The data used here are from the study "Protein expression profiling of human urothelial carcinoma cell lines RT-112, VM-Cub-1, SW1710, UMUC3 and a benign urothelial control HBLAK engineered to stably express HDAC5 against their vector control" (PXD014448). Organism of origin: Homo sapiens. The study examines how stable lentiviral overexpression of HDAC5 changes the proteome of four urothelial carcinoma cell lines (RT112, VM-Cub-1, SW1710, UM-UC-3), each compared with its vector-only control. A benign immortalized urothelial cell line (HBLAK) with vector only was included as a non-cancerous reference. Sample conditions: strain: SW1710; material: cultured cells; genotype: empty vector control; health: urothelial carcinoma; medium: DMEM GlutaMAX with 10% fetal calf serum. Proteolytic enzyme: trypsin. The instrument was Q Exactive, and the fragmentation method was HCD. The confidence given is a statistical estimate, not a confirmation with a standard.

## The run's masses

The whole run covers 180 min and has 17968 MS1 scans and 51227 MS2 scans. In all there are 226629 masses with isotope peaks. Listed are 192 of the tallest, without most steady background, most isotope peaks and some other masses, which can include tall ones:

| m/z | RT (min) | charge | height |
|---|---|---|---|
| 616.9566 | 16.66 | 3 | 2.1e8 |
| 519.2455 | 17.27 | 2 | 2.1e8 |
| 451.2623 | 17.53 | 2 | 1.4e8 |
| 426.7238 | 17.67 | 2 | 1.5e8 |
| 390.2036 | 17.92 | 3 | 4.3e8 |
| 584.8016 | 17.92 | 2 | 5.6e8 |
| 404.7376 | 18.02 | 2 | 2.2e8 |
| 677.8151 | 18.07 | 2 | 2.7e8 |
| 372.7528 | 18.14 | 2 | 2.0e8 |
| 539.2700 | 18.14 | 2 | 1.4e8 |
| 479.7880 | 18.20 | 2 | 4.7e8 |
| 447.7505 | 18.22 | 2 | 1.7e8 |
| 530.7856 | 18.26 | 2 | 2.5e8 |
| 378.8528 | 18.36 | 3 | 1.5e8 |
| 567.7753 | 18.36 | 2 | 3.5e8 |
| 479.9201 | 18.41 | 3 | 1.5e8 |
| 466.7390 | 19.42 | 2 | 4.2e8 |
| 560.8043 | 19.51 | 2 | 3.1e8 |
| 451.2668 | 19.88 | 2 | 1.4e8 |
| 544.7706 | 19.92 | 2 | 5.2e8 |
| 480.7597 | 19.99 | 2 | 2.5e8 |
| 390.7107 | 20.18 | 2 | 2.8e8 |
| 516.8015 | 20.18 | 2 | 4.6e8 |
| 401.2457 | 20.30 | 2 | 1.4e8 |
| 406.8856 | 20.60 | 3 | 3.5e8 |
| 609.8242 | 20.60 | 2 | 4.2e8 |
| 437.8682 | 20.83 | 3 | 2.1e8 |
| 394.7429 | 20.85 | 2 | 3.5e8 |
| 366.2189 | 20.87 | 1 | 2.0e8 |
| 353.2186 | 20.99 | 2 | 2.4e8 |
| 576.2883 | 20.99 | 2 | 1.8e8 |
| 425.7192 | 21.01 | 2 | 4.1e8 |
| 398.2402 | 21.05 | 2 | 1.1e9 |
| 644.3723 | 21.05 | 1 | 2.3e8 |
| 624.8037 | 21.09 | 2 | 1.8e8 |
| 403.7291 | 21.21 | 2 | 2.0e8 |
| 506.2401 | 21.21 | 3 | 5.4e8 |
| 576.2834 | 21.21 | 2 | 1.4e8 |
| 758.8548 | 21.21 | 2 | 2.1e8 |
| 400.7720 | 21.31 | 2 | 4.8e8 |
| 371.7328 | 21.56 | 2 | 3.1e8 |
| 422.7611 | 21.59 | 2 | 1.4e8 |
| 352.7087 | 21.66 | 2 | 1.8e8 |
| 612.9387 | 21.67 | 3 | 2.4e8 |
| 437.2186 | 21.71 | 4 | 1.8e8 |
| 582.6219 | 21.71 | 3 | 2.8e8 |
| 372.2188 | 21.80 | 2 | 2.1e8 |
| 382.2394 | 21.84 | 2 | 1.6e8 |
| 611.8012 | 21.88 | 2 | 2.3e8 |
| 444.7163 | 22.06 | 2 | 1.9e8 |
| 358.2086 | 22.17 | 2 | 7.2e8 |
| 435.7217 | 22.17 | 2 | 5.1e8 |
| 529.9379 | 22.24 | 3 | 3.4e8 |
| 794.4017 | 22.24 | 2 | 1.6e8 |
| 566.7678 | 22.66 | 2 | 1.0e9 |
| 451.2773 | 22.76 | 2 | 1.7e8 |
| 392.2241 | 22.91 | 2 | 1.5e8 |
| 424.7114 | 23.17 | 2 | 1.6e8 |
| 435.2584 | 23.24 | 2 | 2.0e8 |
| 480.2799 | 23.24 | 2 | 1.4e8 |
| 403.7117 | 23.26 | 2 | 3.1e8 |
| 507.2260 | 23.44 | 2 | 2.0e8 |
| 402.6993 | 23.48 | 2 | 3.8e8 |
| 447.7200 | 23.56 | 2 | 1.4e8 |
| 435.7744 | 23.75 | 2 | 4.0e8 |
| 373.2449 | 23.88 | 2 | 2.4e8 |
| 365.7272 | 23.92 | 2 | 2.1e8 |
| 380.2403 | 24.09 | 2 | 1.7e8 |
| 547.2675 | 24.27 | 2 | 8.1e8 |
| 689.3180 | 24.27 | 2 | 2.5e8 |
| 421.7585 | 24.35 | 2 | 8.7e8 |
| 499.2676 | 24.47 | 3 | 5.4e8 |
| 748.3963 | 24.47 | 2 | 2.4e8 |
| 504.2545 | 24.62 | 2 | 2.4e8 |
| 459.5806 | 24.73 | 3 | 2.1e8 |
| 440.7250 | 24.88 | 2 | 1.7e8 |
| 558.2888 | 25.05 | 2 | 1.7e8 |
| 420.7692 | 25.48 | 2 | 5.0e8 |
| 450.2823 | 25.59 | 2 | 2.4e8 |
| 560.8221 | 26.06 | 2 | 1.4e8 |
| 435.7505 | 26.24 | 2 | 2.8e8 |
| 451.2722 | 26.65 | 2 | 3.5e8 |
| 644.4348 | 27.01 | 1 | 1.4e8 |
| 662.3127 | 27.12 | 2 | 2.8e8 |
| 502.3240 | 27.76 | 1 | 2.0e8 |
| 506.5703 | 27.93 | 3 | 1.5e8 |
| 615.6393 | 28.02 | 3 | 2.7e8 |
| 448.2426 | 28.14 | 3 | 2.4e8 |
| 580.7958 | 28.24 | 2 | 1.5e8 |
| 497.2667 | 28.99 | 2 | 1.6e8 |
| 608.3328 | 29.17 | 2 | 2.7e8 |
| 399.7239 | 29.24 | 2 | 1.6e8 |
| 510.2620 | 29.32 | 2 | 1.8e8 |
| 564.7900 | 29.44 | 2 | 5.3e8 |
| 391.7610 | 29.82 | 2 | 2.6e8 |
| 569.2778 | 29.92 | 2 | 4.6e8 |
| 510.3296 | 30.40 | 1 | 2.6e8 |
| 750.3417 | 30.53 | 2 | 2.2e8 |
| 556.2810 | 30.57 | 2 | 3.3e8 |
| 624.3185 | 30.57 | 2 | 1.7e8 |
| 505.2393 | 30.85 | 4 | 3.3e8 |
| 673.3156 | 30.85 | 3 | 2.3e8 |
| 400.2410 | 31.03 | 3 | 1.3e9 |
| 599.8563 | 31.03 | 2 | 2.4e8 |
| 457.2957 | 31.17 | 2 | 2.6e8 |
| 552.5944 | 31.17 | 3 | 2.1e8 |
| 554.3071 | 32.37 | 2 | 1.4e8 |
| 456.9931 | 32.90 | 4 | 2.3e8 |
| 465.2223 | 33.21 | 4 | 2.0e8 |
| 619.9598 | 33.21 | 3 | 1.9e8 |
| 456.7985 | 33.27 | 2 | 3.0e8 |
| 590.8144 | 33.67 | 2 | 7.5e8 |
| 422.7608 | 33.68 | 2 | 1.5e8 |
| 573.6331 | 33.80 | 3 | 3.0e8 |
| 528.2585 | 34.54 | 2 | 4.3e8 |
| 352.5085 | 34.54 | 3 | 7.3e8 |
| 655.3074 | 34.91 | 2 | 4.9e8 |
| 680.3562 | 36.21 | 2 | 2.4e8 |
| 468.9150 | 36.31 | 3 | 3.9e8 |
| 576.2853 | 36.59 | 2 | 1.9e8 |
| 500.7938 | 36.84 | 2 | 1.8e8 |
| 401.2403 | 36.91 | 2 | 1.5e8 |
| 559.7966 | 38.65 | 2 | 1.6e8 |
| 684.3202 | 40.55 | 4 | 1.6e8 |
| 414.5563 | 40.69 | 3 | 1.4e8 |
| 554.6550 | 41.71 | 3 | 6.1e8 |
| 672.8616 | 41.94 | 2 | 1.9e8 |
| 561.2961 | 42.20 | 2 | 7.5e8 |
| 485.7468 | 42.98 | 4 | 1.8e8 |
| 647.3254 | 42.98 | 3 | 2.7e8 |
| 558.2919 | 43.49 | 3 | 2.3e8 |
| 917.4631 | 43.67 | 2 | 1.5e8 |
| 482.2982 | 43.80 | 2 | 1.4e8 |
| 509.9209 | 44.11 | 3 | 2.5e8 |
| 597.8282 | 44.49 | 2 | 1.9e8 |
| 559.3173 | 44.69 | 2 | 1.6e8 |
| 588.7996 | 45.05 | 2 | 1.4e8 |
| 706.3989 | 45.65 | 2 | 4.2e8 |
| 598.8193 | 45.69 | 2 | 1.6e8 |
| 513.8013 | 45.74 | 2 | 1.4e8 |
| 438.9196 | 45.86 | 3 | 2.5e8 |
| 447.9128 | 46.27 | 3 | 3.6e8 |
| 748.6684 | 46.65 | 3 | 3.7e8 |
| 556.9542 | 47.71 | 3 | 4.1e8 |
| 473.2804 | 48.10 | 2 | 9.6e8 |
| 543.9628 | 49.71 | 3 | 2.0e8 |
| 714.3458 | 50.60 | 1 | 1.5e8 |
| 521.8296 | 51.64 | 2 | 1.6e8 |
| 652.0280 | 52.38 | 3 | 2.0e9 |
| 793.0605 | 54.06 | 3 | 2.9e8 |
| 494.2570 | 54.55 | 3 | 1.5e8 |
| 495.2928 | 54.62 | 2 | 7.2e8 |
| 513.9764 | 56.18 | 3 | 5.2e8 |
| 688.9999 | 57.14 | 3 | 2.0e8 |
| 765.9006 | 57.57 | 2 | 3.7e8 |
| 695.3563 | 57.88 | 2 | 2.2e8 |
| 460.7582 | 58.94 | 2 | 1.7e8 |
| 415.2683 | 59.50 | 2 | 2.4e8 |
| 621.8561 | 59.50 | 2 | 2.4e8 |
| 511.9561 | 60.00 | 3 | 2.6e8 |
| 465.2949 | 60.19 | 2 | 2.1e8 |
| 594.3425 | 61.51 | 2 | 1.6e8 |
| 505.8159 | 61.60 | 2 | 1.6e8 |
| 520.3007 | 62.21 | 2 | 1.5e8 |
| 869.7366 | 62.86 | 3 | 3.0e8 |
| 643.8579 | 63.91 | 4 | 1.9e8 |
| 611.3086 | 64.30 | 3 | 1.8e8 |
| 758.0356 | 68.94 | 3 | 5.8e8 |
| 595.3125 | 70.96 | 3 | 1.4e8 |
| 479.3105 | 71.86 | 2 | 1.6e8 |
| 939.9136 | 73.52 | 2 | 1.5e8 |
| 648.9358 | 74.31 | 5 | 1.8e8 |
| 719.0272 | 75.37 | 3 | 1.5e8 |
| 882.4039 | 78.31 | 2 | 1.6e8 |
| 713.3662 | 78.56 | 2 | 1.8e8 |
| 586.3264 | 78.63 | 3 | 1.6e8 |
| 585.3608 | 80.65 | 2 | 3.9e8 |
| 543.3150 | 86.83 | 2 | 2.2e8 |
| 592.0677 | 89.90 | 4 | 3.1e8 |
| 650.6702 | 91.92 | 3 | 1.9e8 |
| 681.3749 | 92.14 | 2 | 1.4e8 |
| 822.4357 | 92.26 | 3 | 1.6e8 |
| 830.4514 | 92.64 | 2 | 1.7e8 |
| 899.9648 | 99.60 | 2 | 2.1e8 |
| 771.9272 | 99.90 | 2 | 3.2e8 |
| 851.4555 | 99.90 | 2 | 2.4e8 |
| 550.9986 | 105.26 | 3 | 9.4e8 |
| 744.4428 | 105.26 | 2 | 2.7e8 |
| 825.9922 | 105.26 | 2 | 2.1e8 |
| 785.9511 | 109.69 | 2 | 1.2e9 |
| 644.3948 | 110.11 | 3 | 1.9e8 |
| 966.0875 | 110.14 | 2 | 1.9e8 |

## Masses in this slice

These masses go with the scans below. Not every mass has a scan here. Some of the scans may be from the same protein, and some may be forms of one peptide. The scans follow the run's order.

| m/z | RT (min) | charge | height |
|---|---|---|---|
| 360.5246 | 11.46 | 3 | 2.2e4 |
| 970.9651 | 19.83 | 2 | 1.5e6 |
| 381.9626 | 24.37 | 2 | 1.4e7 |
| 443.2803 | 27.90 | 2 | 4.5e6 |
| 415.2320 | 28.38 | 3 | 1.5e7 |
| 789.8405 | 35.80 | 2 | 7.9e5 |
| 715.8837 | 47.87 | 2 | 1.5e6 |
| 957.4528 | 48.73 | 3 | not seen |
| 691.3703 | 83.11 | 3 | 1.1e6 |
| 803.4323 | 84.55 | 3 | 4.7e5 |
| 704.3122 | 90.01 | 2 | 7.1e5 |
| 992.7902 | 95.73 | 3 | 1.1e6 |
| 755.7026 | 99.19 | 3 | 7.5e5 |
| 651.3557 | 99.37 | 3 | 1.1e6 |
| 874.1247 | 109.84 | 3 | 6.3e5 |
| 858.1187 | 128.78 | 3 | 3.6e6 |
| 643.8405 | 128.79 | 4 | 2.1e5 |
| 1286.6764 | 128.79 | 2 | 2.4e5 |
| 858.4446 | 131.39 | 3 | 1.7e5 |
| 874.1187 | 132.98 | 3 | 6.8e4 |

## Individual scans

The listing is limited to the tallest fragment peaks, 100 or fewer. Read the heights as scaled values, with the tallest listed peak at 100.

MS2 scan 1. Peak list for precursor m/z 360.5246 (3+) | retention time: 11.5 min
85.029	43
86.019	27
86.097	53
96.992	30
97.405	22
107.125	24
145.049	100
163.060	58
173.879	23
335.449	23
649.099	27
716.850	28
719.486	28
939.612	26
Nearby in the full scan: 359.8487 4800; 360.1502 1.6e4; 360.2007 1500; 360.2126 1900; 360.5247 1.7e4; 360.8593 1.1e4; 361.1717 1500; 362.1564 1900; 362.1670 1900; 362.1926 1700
Labelled peaks:
immonium L/I 86.097
Proposed peptide: C[Carbamidomethyl]QKEALAEK at M+3 (doubtful, 35%); or something unlisted (leaning, 65%)

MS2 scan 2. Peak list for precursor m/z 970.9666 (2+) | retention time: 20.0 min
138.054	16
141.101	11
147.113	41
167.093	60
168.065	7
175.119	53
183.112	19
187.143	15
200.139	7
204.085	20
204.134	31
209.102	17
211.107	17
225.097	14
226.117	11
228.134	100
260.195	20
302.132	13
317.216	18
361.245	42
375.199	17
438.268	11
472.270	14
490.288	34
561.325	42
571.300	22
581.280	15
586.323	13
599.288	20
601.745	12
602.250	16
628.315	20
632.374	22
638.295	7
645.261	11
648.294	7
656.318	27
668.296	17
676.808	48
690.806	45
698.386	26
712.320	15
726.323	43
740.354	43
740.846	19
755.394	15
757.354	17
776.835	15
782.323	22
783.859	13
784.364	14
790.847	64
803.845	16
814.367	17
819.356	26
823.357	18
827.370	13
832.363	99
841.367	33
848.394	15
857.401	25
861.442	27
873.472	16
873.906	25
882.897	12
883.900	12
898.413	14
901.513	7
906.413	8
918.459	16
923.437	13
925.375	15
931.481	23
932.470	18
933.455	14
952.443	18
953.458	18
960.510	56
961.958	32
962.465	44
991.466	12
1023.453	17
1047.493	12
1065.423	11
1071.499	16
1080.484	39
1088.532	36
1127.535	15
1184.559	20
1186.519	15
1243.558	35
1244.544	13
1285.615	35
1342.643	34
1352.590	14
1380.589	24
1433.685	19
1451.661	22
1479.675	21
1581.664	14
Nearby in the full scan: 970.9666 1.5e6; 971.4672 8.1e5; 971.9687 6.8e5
Labelled peaks:
y1 147.113
a2 200.139
b2-NH3 211.107
internal SH 225.097
b2 228.134
y2 260.195
internal AET 302.132
y3 361.245
b3 375.199
y4-H2O 472.270
y4 490.288
y5 561.325
a5 571.300
b5-H2O 581.280
b5 599.288
a6 628.315
b6-H2O 638.295
b6 656.318
b11++ 690.806
b12++ 726.323
y12++ 740.354
y6 755.394
b7 757.354
b13-NH3++ 782.323
y13++ 783.859
y13++ isotope 784.364
b13++ 790.847
b14-H2O++ 832.363
b14++ 841.367
y14-H2O++ 848.394
y14++ 857.401
y7 918.459
parent-H2O++ 961.958
parent-NH3++ 962.465
b9 1023.453
y8 1047.493
y9 1184.559
b10 1186.519
y10 1285.615
y11 1342.643
b11 1380.589
b12 1451.661
y12 1479.675
Proposed peptide: LNFSHGTHEYH[Carbamidomethyl]AETIK (doubtful, 30%); or LNFSHGTH[Carbamidomethyl]EYHAETIK (doubtful, 30%); or LNFSHGTHE[Carbamidomethyl]YHAETIK (doubtful, 15%); or something unlisted (doubtful, 25%)
The site of the modification is ambiguous.

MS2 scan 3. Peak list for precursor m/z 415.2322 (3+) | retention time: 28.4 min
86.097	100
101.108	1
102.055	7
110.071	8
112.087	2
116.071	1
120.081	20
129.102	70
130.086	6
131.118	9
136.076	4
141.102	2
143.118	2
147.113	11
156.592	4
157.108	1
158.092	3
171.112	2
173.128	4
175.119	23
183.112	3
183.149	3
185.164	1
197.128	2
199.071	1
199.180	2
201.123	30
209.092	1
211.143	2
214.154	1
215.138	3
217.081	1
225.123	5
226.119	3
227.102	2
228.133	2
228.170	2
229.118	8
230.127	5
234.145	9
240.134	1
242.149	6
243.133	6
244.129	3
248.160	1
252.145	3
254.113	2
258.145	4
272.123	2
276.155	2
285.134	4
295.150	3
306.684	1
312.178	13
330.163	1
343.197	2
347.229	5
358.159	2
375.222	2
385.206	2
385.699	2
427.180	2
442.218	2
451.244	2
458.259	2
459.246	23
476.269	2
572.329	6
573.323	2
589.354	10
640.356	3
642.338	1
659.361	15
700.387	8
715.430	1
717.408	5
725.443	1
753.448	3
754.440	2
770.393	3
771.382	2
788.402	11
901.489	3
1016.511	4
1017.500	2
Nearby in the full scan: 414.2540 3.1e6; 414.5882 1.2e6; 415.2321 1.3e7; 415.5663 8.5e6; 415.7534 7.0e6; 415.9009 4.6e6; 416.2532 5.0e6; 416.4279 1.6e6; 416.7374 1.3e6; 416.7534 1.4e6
Labelled peaks:
immonium L/I 86.097
immonium K 101.108
immonium E 102.055
immonium H 110.071
immonium R-NH3 112.087
immonium F 120.081
y2++ 156.592
y1-H2O 157.108
y1-NH3 158.092
internal SL-CO 173.128
y1 175.119
internal SL-H2O 183.112
internal ES-H2O 199.071
internal SL 201.123
b2-NH3 211.143
internal LE-CO 215.138
internal ES 217.081
internal LE-H2O 225.123
b2 228.170
internal DL 229.118
y3++ 230.127
internal LE 243.133
internal KD 244.129
internal FH 285.134
y2-NH3 295.150
y2 312.178
internal LES 330.163
b3 343.197
internal DLE 358.159
y6-H2O++ 385.699
y3-NH3 442.218
y7++ 451.244
y3 459.246
y4 572.329
y5-NH3 642.338
y5 659.361
y6-H2O 770.393
y6-NH3 771.382
y6 788.402
y7 901.489
y8 1016.511
Proposed peptide: VKDLESLFHR (confident, 98%)

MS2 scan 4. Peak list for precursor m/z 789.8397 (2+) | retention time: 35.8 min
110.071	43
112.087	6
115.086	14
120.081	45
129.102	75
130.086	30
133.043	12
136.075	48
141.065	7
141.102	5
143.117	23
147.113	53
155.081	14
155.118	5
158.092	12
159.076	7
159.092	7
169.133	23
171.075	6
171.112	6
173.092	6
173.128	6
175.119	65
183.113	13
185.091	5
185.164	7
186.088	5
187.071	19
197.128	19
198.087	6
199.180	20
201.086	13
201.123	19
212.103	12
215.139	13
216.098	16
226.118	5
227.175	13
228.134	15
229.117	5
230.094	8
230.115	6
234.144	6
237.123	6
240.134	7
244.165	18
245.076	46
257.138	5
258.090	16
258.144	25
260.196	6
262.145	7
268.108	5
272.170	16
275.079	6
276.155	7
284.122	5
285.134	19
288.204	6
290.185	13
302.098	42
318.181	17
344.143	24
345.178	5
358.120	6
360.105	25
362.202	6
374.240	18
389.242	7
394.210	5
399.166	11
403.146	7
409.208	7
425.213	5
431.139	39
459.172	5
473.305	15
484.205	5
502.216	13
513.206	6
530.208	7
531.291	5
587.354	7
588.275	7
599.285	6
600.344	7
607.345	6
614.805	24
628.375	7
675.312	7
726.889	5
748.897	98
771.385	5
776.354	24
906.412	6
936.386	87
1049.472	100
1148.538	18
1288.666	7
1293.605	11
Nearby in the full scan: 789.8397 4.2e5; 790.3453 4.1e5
Labelled peaks:
immonium R-NH3 112.087
immonium C(cam) 133.043
immonium Y 136.075
y1-NH3 158.092
a2 159.076
y1 175.119
b2 187.071
b3 302.098
internal DEV 344.143
internal DDE 360.105
a4 403.146
y3 425.213
b4 431.139
internal DDEV 459.172
a5 502.216
b5 530.208
y4 588.275
y5 675.312
y6 776.354
y7 936.386
y8 1049.472
y9 1148.538
Proposed peptide: ADDEVIC[Carbamidomethyl]TSYYSR (confident, 99%)

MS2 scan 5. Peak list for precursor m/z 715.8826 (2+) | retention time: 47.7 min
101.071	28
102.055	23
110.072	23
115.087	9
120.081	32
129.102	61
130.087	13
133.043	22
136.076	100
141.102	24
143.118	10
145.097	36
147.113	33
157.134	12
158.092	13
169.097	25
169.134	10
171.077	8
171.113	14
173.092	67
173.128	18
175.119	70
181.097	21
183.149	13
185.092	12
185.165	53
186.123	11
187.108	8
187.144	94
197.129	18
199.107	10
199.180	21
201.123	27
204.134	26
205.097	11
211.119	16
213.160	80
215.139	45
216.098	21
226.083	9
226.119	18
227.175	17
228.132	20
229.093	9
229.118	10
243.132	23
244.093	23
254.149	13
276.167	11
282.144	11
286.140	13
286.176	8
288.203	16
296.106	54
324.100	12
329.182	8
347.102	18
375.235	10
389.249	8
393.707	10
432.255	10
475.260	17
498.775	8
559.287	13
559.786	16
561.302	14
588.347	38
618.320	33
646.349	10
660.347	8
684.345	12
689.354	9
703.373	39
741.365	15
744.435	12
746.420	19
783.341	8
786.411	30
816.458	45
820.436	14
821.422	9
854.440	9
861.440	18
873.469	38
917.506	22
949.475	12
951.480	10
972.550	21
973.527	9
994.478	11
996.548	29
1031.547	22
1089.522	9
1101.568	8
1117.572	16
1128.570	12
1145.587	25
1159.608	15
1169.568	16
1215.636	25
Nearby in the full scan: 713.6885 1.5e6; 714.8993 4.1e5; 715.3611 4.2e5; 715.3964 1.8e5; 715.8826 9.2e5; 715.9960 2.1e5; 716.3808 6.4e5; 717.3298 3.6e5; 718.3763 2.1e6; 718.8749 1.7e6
Labelled peaks:
a2 145.097
y1-NH3 158.092
b2 173.092
y1 175.119
b3 286.176
y4 475.260
y5 588.347
y6 703.373
y7 816.458
y8 917.506
y9 1031.547
y10-NH3 1128.570
y10 1145.587
Proposed peptide: TALNNTLDLSNVR (confident, 99%)

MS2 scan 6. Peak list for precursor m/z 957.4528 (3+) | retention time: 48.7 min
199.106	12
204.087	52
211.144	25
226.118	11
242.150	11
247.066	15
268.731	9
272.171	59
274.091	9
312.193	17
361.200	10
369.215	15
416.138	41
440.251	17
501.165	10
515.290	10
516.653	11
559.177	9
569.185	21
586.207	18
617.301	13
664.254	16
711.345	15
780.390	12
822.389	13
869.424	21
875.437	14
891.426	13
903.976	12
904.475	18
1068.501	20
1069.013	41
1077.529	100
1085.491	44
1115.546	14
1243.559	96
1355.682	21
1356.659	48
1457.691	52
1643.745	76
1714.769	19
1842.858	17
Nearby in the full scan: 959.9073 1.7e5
Labelled peaks:
internal IP 211.144
y2 272.171
internal TIP 312.193
b4 416.138
internal PLTGA 440.251
b6-H2O 586.207
y7 711.345
y17++ 822.389
y9 869.424
b11-NH3 1068.501
y23-NH3++ 1069.013
y23++ 1077.529
b11 1085.491
y13 1243.559
y14 1356.659
y15 1457.691
y17 1643.745
y18 1714.769
y20 1842.858
Proposed peptide: ANDDSTIPLTGAAGETLGTSEGTSAGSHPR (fairly confident, 90%)

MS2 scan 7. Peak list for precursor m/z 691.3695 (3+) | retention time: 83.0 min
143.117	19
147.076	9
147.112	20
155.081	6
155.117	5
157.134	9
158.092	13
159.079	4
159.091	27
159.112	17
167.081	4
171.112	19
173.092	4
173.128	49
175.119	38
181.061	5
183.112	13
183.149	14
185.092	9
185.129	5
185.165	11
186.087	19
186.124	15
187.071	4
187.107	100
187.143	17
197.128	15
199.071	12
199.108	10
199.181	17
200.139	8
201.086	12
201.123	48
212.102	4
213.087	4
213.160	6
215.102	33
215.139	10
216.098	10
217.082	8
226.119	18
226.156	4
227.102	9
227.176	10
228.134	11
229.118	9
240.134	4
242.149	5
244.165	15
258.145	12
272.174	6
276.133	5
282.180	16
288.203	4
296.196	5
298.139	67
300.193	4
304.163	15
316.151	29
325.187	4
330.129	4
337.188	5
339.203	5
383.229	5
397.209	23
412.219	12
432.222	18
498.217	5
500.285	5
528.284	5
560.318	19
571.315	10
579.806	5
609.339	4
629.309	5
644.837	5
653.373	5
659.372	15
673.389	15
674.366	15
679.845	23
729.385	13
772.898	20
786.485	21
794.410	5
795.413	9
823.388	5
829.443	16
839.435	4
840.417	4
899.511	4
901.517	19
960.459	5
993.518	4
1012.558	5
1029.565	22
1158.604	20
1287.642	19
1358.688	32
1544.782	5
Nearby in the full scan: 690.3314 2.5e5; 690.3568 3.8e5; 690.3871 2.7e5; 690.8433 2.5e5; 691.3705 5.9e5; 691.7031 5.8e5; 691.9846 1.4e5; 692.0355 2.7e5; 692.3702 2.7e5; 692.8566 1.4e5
Labelled peaks:
internal VA-CO 143.117
y1-NH3 158.092
internal VA 171.112
internal AE-CO 173.092
internal VT-CO 173.128
y1 175.119
internal VT-H2O 183.112
internal VL-CO 185.165
a2 187.107
internal LL-CO 199.181
internal AE 201.086
internal VT 201.123
internal VL 213.160
b2 215.102
internal LL 227.176
internal DL 229.118
internal SVA-H2O 240.134
internal SVA 258.145
internal VTV-H2O 282.180
b3-H2O 298.139
internal VTV 300.193
y2 304.163
b3 316.151
internal AEE 330.129
b4-H2O 397.209
y3 432.222
y4 560.318
y9++ 579.806
y5 673.389
y11++ 679.845
y12++ 729.385
y13++ 772.898
y6 786.485
y14++ 829.443
y7 901.517
y8-NH3 1012.558
y8 1029.565
y9 1158.604
y10 1287.642
y11 1358.688
y13 1544.782
Proposed peptide: DVTVLSVAEEQDLLKQER (confident, 99%)

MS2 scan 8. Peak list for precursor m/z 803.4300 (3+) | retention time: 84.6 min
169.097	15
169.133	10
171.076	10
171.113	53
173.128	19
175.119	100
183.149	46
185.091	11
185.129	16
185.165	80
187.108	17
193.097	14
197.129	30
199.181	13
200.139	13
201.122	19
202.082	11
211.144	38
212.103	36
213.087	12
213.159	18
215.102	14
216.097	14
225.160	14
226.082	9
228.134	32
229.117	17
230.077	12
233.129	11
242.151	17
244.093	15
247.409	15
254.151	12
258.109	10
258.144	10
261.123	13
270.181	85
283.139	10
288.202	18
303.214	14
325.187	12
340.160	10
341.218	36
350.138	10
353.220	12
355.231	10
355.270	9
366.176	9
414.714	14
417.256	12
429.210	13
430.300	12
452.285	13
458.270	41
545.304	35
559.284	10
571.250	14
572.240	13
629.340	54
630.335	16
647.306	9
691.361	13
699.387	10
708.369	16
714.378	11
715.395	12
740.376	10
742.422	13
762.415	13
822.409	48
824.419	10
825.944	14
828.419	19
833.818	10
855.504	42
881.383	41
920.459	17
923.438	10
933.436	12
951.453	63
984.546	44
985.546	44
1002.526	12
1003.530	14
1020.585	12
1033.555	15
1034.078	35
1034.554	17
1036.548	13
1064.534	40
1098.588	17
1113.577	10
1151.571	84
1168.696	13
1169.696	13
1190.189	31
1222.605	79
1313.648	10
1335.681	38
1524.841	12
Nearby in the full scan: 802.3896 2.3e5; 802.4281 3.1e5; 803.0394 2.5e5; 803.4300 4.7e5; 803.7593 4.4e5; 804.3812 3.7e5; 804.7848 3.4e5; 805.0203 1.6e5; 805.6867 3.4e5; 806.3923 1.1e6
Labelled peaks:
y1 175.119
a2 216.097
b2-H2O 226.082
b2 244.093
y3 417.256
b10++ 571.250
b5 572.240
y5 629.340
y6 742.422
y7 855.504
b8 881.383
y10 1168.696
y10 isotope 1169.696
Proposed peptide: QN[Deamidated]GRDPPDPYVSLLLLPDKNR (fairly confident, 85%); or Q[Deamidated]NGRDPPDPYVSLLLLPDKNR (doubtful, 5%)
The site of the modification is ambiguous.

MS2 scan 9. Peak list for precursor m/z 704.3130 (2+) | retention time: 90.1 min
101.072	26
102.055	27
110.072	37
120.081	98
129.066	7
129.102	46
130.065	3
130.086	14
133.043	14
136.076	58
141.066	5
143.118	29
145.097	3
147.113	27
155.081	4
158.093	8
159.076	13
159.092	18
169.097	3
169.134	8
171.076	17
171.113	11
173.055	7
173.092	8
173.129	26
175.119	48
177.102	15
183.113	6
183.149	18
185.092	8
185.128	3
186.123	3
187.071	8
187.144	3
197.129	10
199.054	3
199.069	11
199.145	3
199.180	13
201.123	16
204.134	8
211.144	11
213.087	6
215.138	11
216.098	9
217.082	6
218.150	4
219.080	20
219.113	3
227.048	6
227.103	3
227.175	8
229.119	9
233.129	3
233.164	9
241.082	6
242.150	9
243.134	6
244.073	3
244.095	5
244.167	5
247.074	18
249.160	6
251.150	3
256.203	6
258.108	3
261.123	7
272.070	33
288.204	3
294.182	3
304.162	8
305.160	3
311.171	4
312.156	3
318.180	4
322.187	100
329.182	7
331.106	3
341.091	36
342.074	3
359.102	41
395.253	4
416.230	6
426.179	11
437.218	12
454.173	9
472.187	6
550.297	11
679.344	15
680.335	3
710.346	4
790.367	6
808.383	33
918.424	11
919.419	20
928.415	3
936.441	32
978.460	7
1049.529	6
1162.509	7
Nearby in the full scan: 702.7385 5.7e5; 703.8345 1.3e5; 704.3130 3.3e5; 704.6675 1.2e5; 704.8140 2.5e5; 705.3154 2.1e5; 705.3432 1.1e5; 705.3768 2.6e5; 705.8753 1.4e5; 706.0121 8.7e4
Labelled peaks:
immonium Q 101.072
immonium E 102.055
immonium F 120.081
a1 133.043
y1-NH3 158.093
internal Q[Ammonia-loss]S-CO 171.076
internal SL-CO 173.129
y1 175.119
internal SL-H2O 183.113
internal Q[Ammonia-loss]S 199.069
internal SL 201.123
internal EL-CO 215.138
internal LD 229.119
internal LQ 242.150
internal EL 243.134
a2 244.073
internal QE 258.108
b2 272.070
y2-NH3 305.160
internal SLQ-H2O 311.171
internal Q[Ammonia-loss]SL 312.156
y2 322.187
internal SLQ 329.182
a3 331.106
b3-H2O 341.091
b3-NH3 342.074
b3 359.102
y3 437.218
b4-H2O 454.173
b4 472.187
y4 550.297
y5 679.344
y6-H2O 790.367
y6 808.383
y7-H2O 918.424
y7-NH3 919.419
y7 936.441
y8 1049.529
Proposed peptide: C[Carbamidomethyl]Q[Ammonia-loss]SLQEELDFR (leaning, 75%); or something unlisted (doubtful, 25%)

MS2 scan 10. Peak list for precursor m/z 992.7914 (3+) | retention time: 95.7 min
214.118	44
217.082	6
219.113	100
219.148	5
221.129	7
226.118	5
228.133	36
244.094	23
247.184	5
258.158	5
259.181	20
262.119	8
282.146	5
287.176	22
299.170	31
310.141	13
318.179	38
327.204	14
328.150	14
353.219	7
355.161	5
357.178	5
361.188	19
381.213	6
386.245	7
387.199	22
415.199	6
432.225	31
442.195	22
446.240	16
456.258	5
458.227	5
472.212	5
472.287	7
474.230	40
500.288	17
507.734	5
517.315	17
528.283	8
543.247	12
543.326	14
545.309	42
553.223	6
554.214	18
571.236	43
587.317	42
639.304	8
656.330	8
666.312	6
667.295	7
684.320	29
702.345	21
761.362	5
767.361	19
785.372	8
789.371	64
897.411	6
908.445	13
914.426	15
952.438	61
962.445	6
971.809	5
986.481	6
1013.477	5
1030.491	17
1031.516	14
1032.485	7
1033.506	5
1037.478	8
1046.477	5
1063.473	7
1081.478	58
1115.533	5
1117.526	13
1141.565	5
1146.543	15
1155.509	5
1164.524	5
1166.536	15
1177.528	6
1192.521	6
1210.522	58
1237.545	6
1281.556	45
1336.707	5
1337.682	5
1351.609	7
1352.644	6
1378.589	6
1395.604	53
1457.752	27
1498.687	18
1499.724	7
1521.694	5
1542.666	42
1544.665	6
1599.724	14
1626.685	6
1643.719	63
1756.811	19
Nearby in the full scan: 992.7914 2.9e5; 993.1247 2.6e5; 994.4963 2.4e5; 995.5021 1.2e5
Labelled peaks: no ion series assigned
Proposed peptide: unknown

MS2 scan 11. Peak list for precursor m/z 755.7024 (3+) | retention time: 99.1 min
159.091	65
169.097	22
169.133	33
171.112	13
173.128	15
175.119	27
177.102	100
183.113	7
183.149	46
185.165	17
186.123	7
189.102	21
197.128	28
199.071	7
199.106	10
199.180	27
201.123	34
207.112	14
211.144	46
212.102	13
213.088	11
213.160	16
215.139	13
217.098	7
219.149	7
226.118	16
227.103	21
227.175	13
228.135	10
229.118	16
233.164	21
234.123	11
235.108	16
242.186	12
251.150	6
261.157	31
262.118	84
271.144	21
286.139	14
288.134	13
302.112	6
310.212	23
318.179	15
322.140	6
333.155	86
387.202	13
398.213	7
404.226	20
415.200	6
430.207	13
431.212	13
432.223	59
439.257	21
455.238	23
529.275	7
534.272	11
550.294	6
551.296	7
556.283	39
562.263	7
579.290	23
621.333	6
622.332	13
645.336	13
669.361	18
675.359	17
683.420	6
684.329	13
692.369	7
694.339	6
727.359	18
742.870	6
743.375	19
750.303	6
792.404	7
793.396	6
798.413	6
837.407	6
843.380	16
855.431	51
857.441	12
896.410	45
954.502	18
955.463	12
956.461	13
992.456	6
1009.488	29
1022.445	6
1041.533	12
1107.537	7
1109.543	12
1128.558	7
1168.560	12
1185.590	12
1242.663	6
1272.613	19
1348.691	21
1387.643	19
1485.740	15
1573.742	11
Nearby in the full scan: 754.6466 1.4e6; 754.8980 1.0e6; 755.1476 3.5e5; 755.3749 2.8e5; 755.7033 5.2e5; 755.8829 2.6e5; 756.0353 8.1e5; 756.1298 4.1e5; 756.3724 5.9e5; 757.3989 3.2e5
Labelled peaks:
immonium W 159.091
a1 177.102
internal GAV 228.135
a2 234.123
y2 261.157
b2 262.118
internal VGE 286.139
internal AVF 318.179
b3 333.155
y3 398.213
a4 404.226
internal LWD 415.200
b4 432.223
y4 455.238
a5 551.296
y5 556.283
internal FLWD 562.263
b5 579.290
y6 669.361
b6 692.369
y14++ 694.339
y7 798.413
y8-H2O 837.407
y8 855.431
y9 954.502
y10 1041.533
y11 1128.558
y12-NH3 1168.560
y12 1185.590
y13 1272.613
y14 1387.643
y15 1573.742
Proposed peptide: [Carbamidomethyl]-FGAVFLWDSGSSVGEITGHNK (leaning, 75%); or something unlisted (doubtful, 25%)

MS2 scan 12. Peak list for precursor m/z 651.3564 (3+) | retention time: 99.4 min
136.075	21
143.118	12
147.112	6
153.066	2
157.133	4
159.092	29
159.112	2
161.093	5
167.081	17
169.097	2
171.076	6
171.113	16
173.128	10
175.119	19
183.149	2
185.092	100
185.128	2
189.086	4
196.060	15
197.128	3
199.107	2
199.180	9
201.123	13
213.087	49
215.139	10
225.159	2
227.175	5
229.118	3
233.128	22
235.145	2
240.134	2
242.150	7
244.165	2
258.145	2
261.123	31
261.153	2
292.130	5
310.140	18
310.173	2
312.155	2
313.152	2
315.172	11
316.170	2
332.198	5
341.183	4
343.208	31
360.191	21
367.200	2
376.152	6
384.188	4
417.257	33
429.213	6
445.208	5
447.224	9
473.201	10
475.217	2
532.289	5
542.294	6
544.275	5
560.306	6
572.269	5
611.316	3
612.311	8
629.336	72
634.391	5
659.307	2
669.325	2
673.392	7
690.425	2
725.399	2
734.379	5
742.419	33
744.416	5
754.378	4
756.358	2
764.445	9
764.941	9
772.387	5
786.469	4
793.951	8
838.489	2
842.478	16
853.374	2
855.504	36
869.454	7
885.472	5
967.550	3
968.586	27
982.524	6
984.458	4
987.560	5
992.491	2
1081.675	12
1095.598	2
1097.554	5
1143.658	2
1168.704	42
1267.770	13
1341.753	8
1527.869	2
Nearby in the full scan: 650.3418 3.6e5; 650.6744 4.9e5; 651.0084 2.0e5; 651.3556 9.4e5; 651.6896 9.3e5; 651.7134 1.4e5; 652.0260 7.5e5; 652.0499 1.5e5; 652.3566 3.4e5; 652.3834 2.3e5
Against scan 8, this peptide measures about 456.22 Da lighter. Shared peaks include that scan's y1, y3, y5, y6, y7 and y10.
Labelled peaks:
immonium Y 136.075
internal SL-CO 173.128
y1 175.119
a2 185.092
internal LL-CO 199.180
internal SL 201.123
b2 213.087
internal LL 227.175
internal PY-CO 233.128
internal PY 261.123
b3-H2O 292.130
b3 310.140
y5++ 315.172
internal PDK 341.183
internal PYV 360.191
internal DPY 376.152
y3 417.257
internal PYVS 447.224
internal PDPY 473.201
internal DPYV 475.217
y4 532.289
internal PYVSL 560.306
internal PDPYV 572.269
y5-NH3 612.311
y5 629.336
y11++ 634.391
internal PDPYVS 659.307
internal PPDPYV 669.325
internal PYVSLL 673.392
y6-NH3 725.399
y6 742.419
y13++ 764.445
y13++ isotope 764.941
b8-H2O 853.374
y7 855.504
y8 968.586
b9 984.458
y9 1081.675
b10 1097.554
y10 1168.704
y11 1267.770
Proposed peptide: DPPDPYVSLLLLPDKNR (confident, 99%)

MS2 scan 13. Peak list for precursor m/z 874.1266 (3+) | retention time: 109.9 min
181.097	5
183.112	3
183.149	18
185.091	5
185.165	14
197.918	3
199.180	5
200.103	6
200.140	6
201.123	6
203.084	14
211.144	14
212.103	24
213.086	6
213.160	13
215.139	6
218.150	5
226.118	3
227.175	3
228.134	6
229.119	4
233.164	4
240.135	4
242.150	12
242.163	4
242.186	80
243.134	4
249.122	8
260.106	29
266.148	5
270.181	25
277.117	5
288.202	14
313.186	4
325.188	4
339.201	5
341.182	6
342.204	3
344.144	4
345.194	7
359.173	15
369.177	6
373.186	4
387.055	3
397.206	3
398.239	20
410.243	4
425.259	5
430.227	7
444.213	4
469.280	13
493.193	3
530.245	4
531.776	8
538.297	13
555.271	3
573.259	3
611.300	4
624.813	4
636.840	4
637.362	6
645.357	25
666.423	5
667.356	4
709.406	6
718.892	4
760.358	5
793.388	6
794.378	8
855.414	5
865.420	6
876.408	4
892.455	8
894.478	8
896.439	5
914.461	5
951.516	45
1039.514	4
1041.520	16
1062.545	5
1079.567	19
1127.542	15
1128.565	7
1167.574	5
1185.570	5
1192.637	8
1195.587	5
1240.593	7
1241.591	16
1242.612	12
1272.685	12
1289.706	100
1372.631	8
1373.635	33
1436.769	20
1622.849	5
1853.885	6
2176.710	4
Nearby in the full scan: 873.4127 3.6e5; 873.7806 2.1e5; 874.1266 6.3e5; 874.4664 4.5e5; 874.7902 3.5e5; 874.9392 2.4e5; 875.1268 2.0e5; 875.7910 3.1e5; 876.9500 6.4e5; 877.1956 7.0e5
Labelled peaks:
internal PL-CO 183.149
internal VL-CO 185.165
internal QA 200.103
internal QV-CO 200.140
internal LD-CO 201.123
internal PL 211.144
internal VL 213.160
internal QV 228.134
internal LD 229.119
internal LQ 242.150
a2 242.186
b2 270.181
y2 288.202
internal LQA 313.186
internal PLQ 339.201
internal LDD 344.144
b3 398.239
y3 425.259
b4 469.280
y10-NH3++ 531.776
b5-H2O 538.297
y12-NH3++ 636.840
b6-H2O 637.362
y12++ 645.357
y6 709.406
y13++ 718.892
y8 894.478
y9 951.516
y10-NH3 1062.545
y10 1079.567
b10-NH3 1167.574
y11 1192.637
y12-NH3 1272.685
y12 1289.706
y13 1436.769
y14 1622.849
Proposed peptide: [Carbamidomethyl]-VLQASVLDDWFPLQGGQGQVHLR (leaning, 70%); or something unlisted (doubtful, 30%)

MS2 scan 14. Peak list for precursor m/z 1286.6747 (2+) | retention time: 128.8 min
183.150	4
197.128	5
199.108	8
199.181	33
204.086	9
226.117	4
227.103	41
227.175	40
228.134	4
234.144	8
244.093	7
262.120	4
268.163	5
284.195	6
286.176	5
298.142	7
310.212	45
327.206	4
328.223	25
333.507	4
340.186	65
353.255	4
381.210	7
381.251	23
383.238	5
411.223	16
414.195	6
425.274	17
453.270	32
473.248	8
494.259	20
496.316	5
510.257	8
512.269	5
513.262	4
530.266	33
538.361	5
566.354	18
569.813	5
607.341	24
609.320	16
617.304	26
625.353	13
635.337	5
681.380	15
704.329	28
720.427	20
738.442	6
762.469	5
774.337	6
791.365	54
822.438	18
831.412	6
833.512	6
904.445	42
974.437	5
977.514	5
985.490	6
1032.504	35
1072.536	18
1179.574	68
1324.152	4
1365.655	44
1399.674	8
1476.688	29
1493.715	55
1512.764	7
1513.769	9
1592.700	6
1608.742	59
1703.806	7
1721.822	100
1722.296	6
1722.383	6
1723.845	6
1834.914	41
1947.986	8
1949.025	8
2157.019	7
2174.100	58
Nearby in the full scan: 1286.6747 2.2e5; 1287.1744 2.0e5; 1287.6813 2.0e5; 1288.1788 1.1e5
Labelled peaks:
internal PE-CO 199.108
a2 199.181
internal PE 227.103
b2 227.175
internal DQ 244.093
internal LTA 286.176
internal APE 298.142
b3-H2O 310.212
b3 328.223
internal PEL 340.186
b4-H2O 381.251
internal APEL 411.223
internal PELI 453.270
y4 473.248
b5 496.316
y5 530.266
internal PELIL 566.354
b6-H2O 607.341
y6 617.304
b6 625.353
internal PELILD 681.380
y7 704.329
b7-H2O 720.427
b7 738.442
y8-NH3 774.337
y8 791.365
b8-H2O 833.512
y9 904.445
y10 1032.504
y11 1179.574
y12 1365.655
y13-NH3 1476.688
y13 1493.715
y14 1608.742
y15-H2O 1703.806
y15 1721.822
y16 1834.914
y17 1947.986
y19 2174.100
Proposed peptide: LLTAPELILDQWFQLSSSGPNSR (confident, 99%)

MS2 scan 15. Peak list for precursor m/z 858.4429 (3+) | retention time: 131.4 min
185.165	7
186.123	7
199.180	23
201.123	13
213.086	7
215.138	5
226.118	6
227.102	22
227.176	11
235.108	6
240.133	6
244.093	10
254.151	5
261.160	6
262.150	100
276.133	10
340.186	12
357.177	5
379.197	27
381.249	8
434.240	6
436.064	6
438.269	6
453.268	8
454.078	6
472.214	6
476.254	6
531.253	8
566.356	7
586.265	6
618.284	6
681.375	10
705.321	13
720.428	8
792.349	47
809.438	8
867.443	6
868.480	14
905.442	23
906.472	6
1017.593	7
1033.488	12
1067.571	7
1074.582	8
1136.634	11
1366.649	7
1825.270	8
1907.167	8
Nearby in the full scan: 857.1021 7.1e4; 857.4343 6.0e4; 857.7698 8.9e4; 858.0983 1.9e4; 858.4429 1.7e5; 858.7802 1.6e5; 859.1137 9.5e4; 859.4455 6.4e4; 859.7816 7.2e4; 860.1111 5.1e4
Relative to scan 14, this peptide measures about 0.97 Da heavier. The peaks in common include that scan's b2. Shifted by that mass: scan 14's y6 to 618.284, y8 to 792.349, y10 to 1033.488, y12 to 1366.649.
Labelled peaks:
a2 199.180
internal LS 201.123
internal PN[Deamidated] 213.086
internal LT 215.138
internal PE 227.102
b2 227.176
internal DQ 244.093
y2 262.150
internal FQ 276.133
internal PEL 340.186
internal LDQ 357.177
b4-H2O 381.249
internal PELI 453.268
internal FQLS 476.254
y5 531.253
internal PELIL 566.356
y6 618.284
y7 705.321
b7-H2O 720.428
y8 792.349
y9 905.442
y10 1033.488
y12 1366.649
Proposed peptide: LLTAPELILDQWFQLSSSGPN[Deamidated]SR (fairly confident, 90%)

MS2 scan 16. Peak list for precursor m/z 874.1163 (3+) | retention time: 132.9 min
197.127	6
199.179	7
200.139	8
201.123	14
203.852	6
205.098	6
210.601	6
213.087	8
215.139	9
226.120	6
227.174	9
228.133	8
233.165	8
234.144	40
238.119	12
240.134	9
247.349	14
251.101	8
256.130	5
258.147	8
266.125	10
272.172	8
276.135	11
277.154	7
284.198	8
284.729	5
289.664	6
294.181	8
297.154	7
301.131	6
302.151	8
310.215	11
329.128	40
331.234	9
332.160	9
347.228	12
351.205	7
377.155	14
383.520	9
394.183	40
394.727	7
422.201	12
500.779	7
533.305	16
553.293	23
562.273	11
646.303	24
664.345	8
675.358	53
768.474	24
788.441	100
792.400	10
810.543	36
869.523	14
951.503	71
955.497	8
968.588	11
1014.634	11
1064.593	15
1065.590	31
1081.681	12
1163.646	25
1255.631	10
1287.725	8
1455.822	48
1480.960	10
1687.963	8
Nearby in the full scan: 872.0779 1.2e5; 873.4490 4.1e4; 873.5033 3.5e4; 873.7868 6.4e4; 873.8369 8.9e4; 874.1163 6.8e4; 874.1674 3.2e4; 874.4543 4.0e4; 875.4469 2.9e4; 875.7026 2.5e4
Labelled peaks:
internal SGL 258.147
y6++ 351.205
y7++ 394.727
y12++ 675.358
y7 788.441
y8 951.503
y9 1064.593
y9 isotope 1065.590
y10 1163.646
Proposed peptide: AEDHAAEFQRLADVLYSGLENIR at M+3 (tentative, 55%); or something unlisted (tentative, 45%)

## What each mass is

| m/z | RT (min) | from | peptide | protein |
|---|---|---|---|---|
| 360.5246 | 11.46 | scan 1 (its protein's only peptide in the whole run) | C[Carbamidomethyl]QKEALAEK at M+3 (only a guess) | RPRD1A, if the peptide is right (rests on one peptide) |
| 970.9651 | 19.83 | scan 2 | LNFSHGTHEYH[Carbamidomethyl]AETIK (only a guess) | PKM, if the peptide is right |
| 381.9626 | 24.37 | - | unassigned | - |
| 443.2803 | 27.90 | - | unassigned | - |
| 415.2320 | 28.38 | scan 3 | VKDLESLFHR | LMNB2 |
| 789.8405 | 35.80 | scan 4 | ADDEVIC[Carbamidomethyl]TSYYSR | LAMA1 |
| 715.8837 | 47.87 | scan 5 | TALNNTLDLSNVR | WASHC5 |
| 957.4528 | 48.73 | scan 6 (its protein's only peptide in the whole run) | ANDDSTIPLTGAAGETLGTSEGTSAGSHPR | SLC20A2 (rests on one peptide) |
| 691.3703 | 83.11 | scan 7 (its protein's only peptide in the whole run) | DVTVLSVAEEQDLLKQER | ZNF638 (rests on one peptide) |
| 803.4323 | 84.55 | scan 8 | QN[Deamidated]GRDPPDPYVSLLLLPDKNR (site uncertain) | ESYT1 |
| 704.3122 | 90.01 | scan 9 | C[Carbamidomethyl]Q[Ammonia-loss]SLQEELDFR (uncertain) | LMNB2, if the peptide is right |
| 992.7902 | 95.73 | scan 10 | unassigned | - |
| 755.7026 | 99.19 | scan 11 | [Carbamidomethyl]-FGAVFLWDSGSSVGEITGHNK (uncertain) | WDR1, if the peptide is right |
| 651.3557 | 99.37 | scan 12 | DPPDPYVSLLLLPDKNR | ESYT1 |
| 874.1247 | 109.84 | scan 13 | [Carbamidomethyl]-VLQASVLDDWFPLQGGQGQVHLR (uncertain) | ESYT1, if the peptide is right |
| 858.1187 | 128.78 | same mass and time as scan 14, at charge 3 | LLTAPELILDQWFQLSSSGPNSR | ESYT1 |
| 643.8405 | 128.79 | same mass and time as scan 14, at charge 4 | LLTAPELILDQWFQLSSSGPNSR | ESYT1 |
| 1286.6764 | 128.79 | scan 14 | LLTAPELILDQWFQLSSSGPNSR | ESYT1 |
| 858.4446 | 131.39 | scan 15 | LLTAPELILDQWFQLSSSGPN[Deamidated]SR | ESYT1 |
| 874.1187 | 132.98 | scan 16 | AEDHAAEFQRLADVLYSGLENIR at M+3 (uncertain) | LAMA1, if the peptide is right |

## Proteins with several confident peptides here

- Scans 8, 12, 14 and 15: 3 peptides of Extended synaptotagmin-1 (ESYT1, Q9BSJ8). These scans cover residues 564-586 and 1000-1020 of its 1104 residues. Scan 13 may belong here too.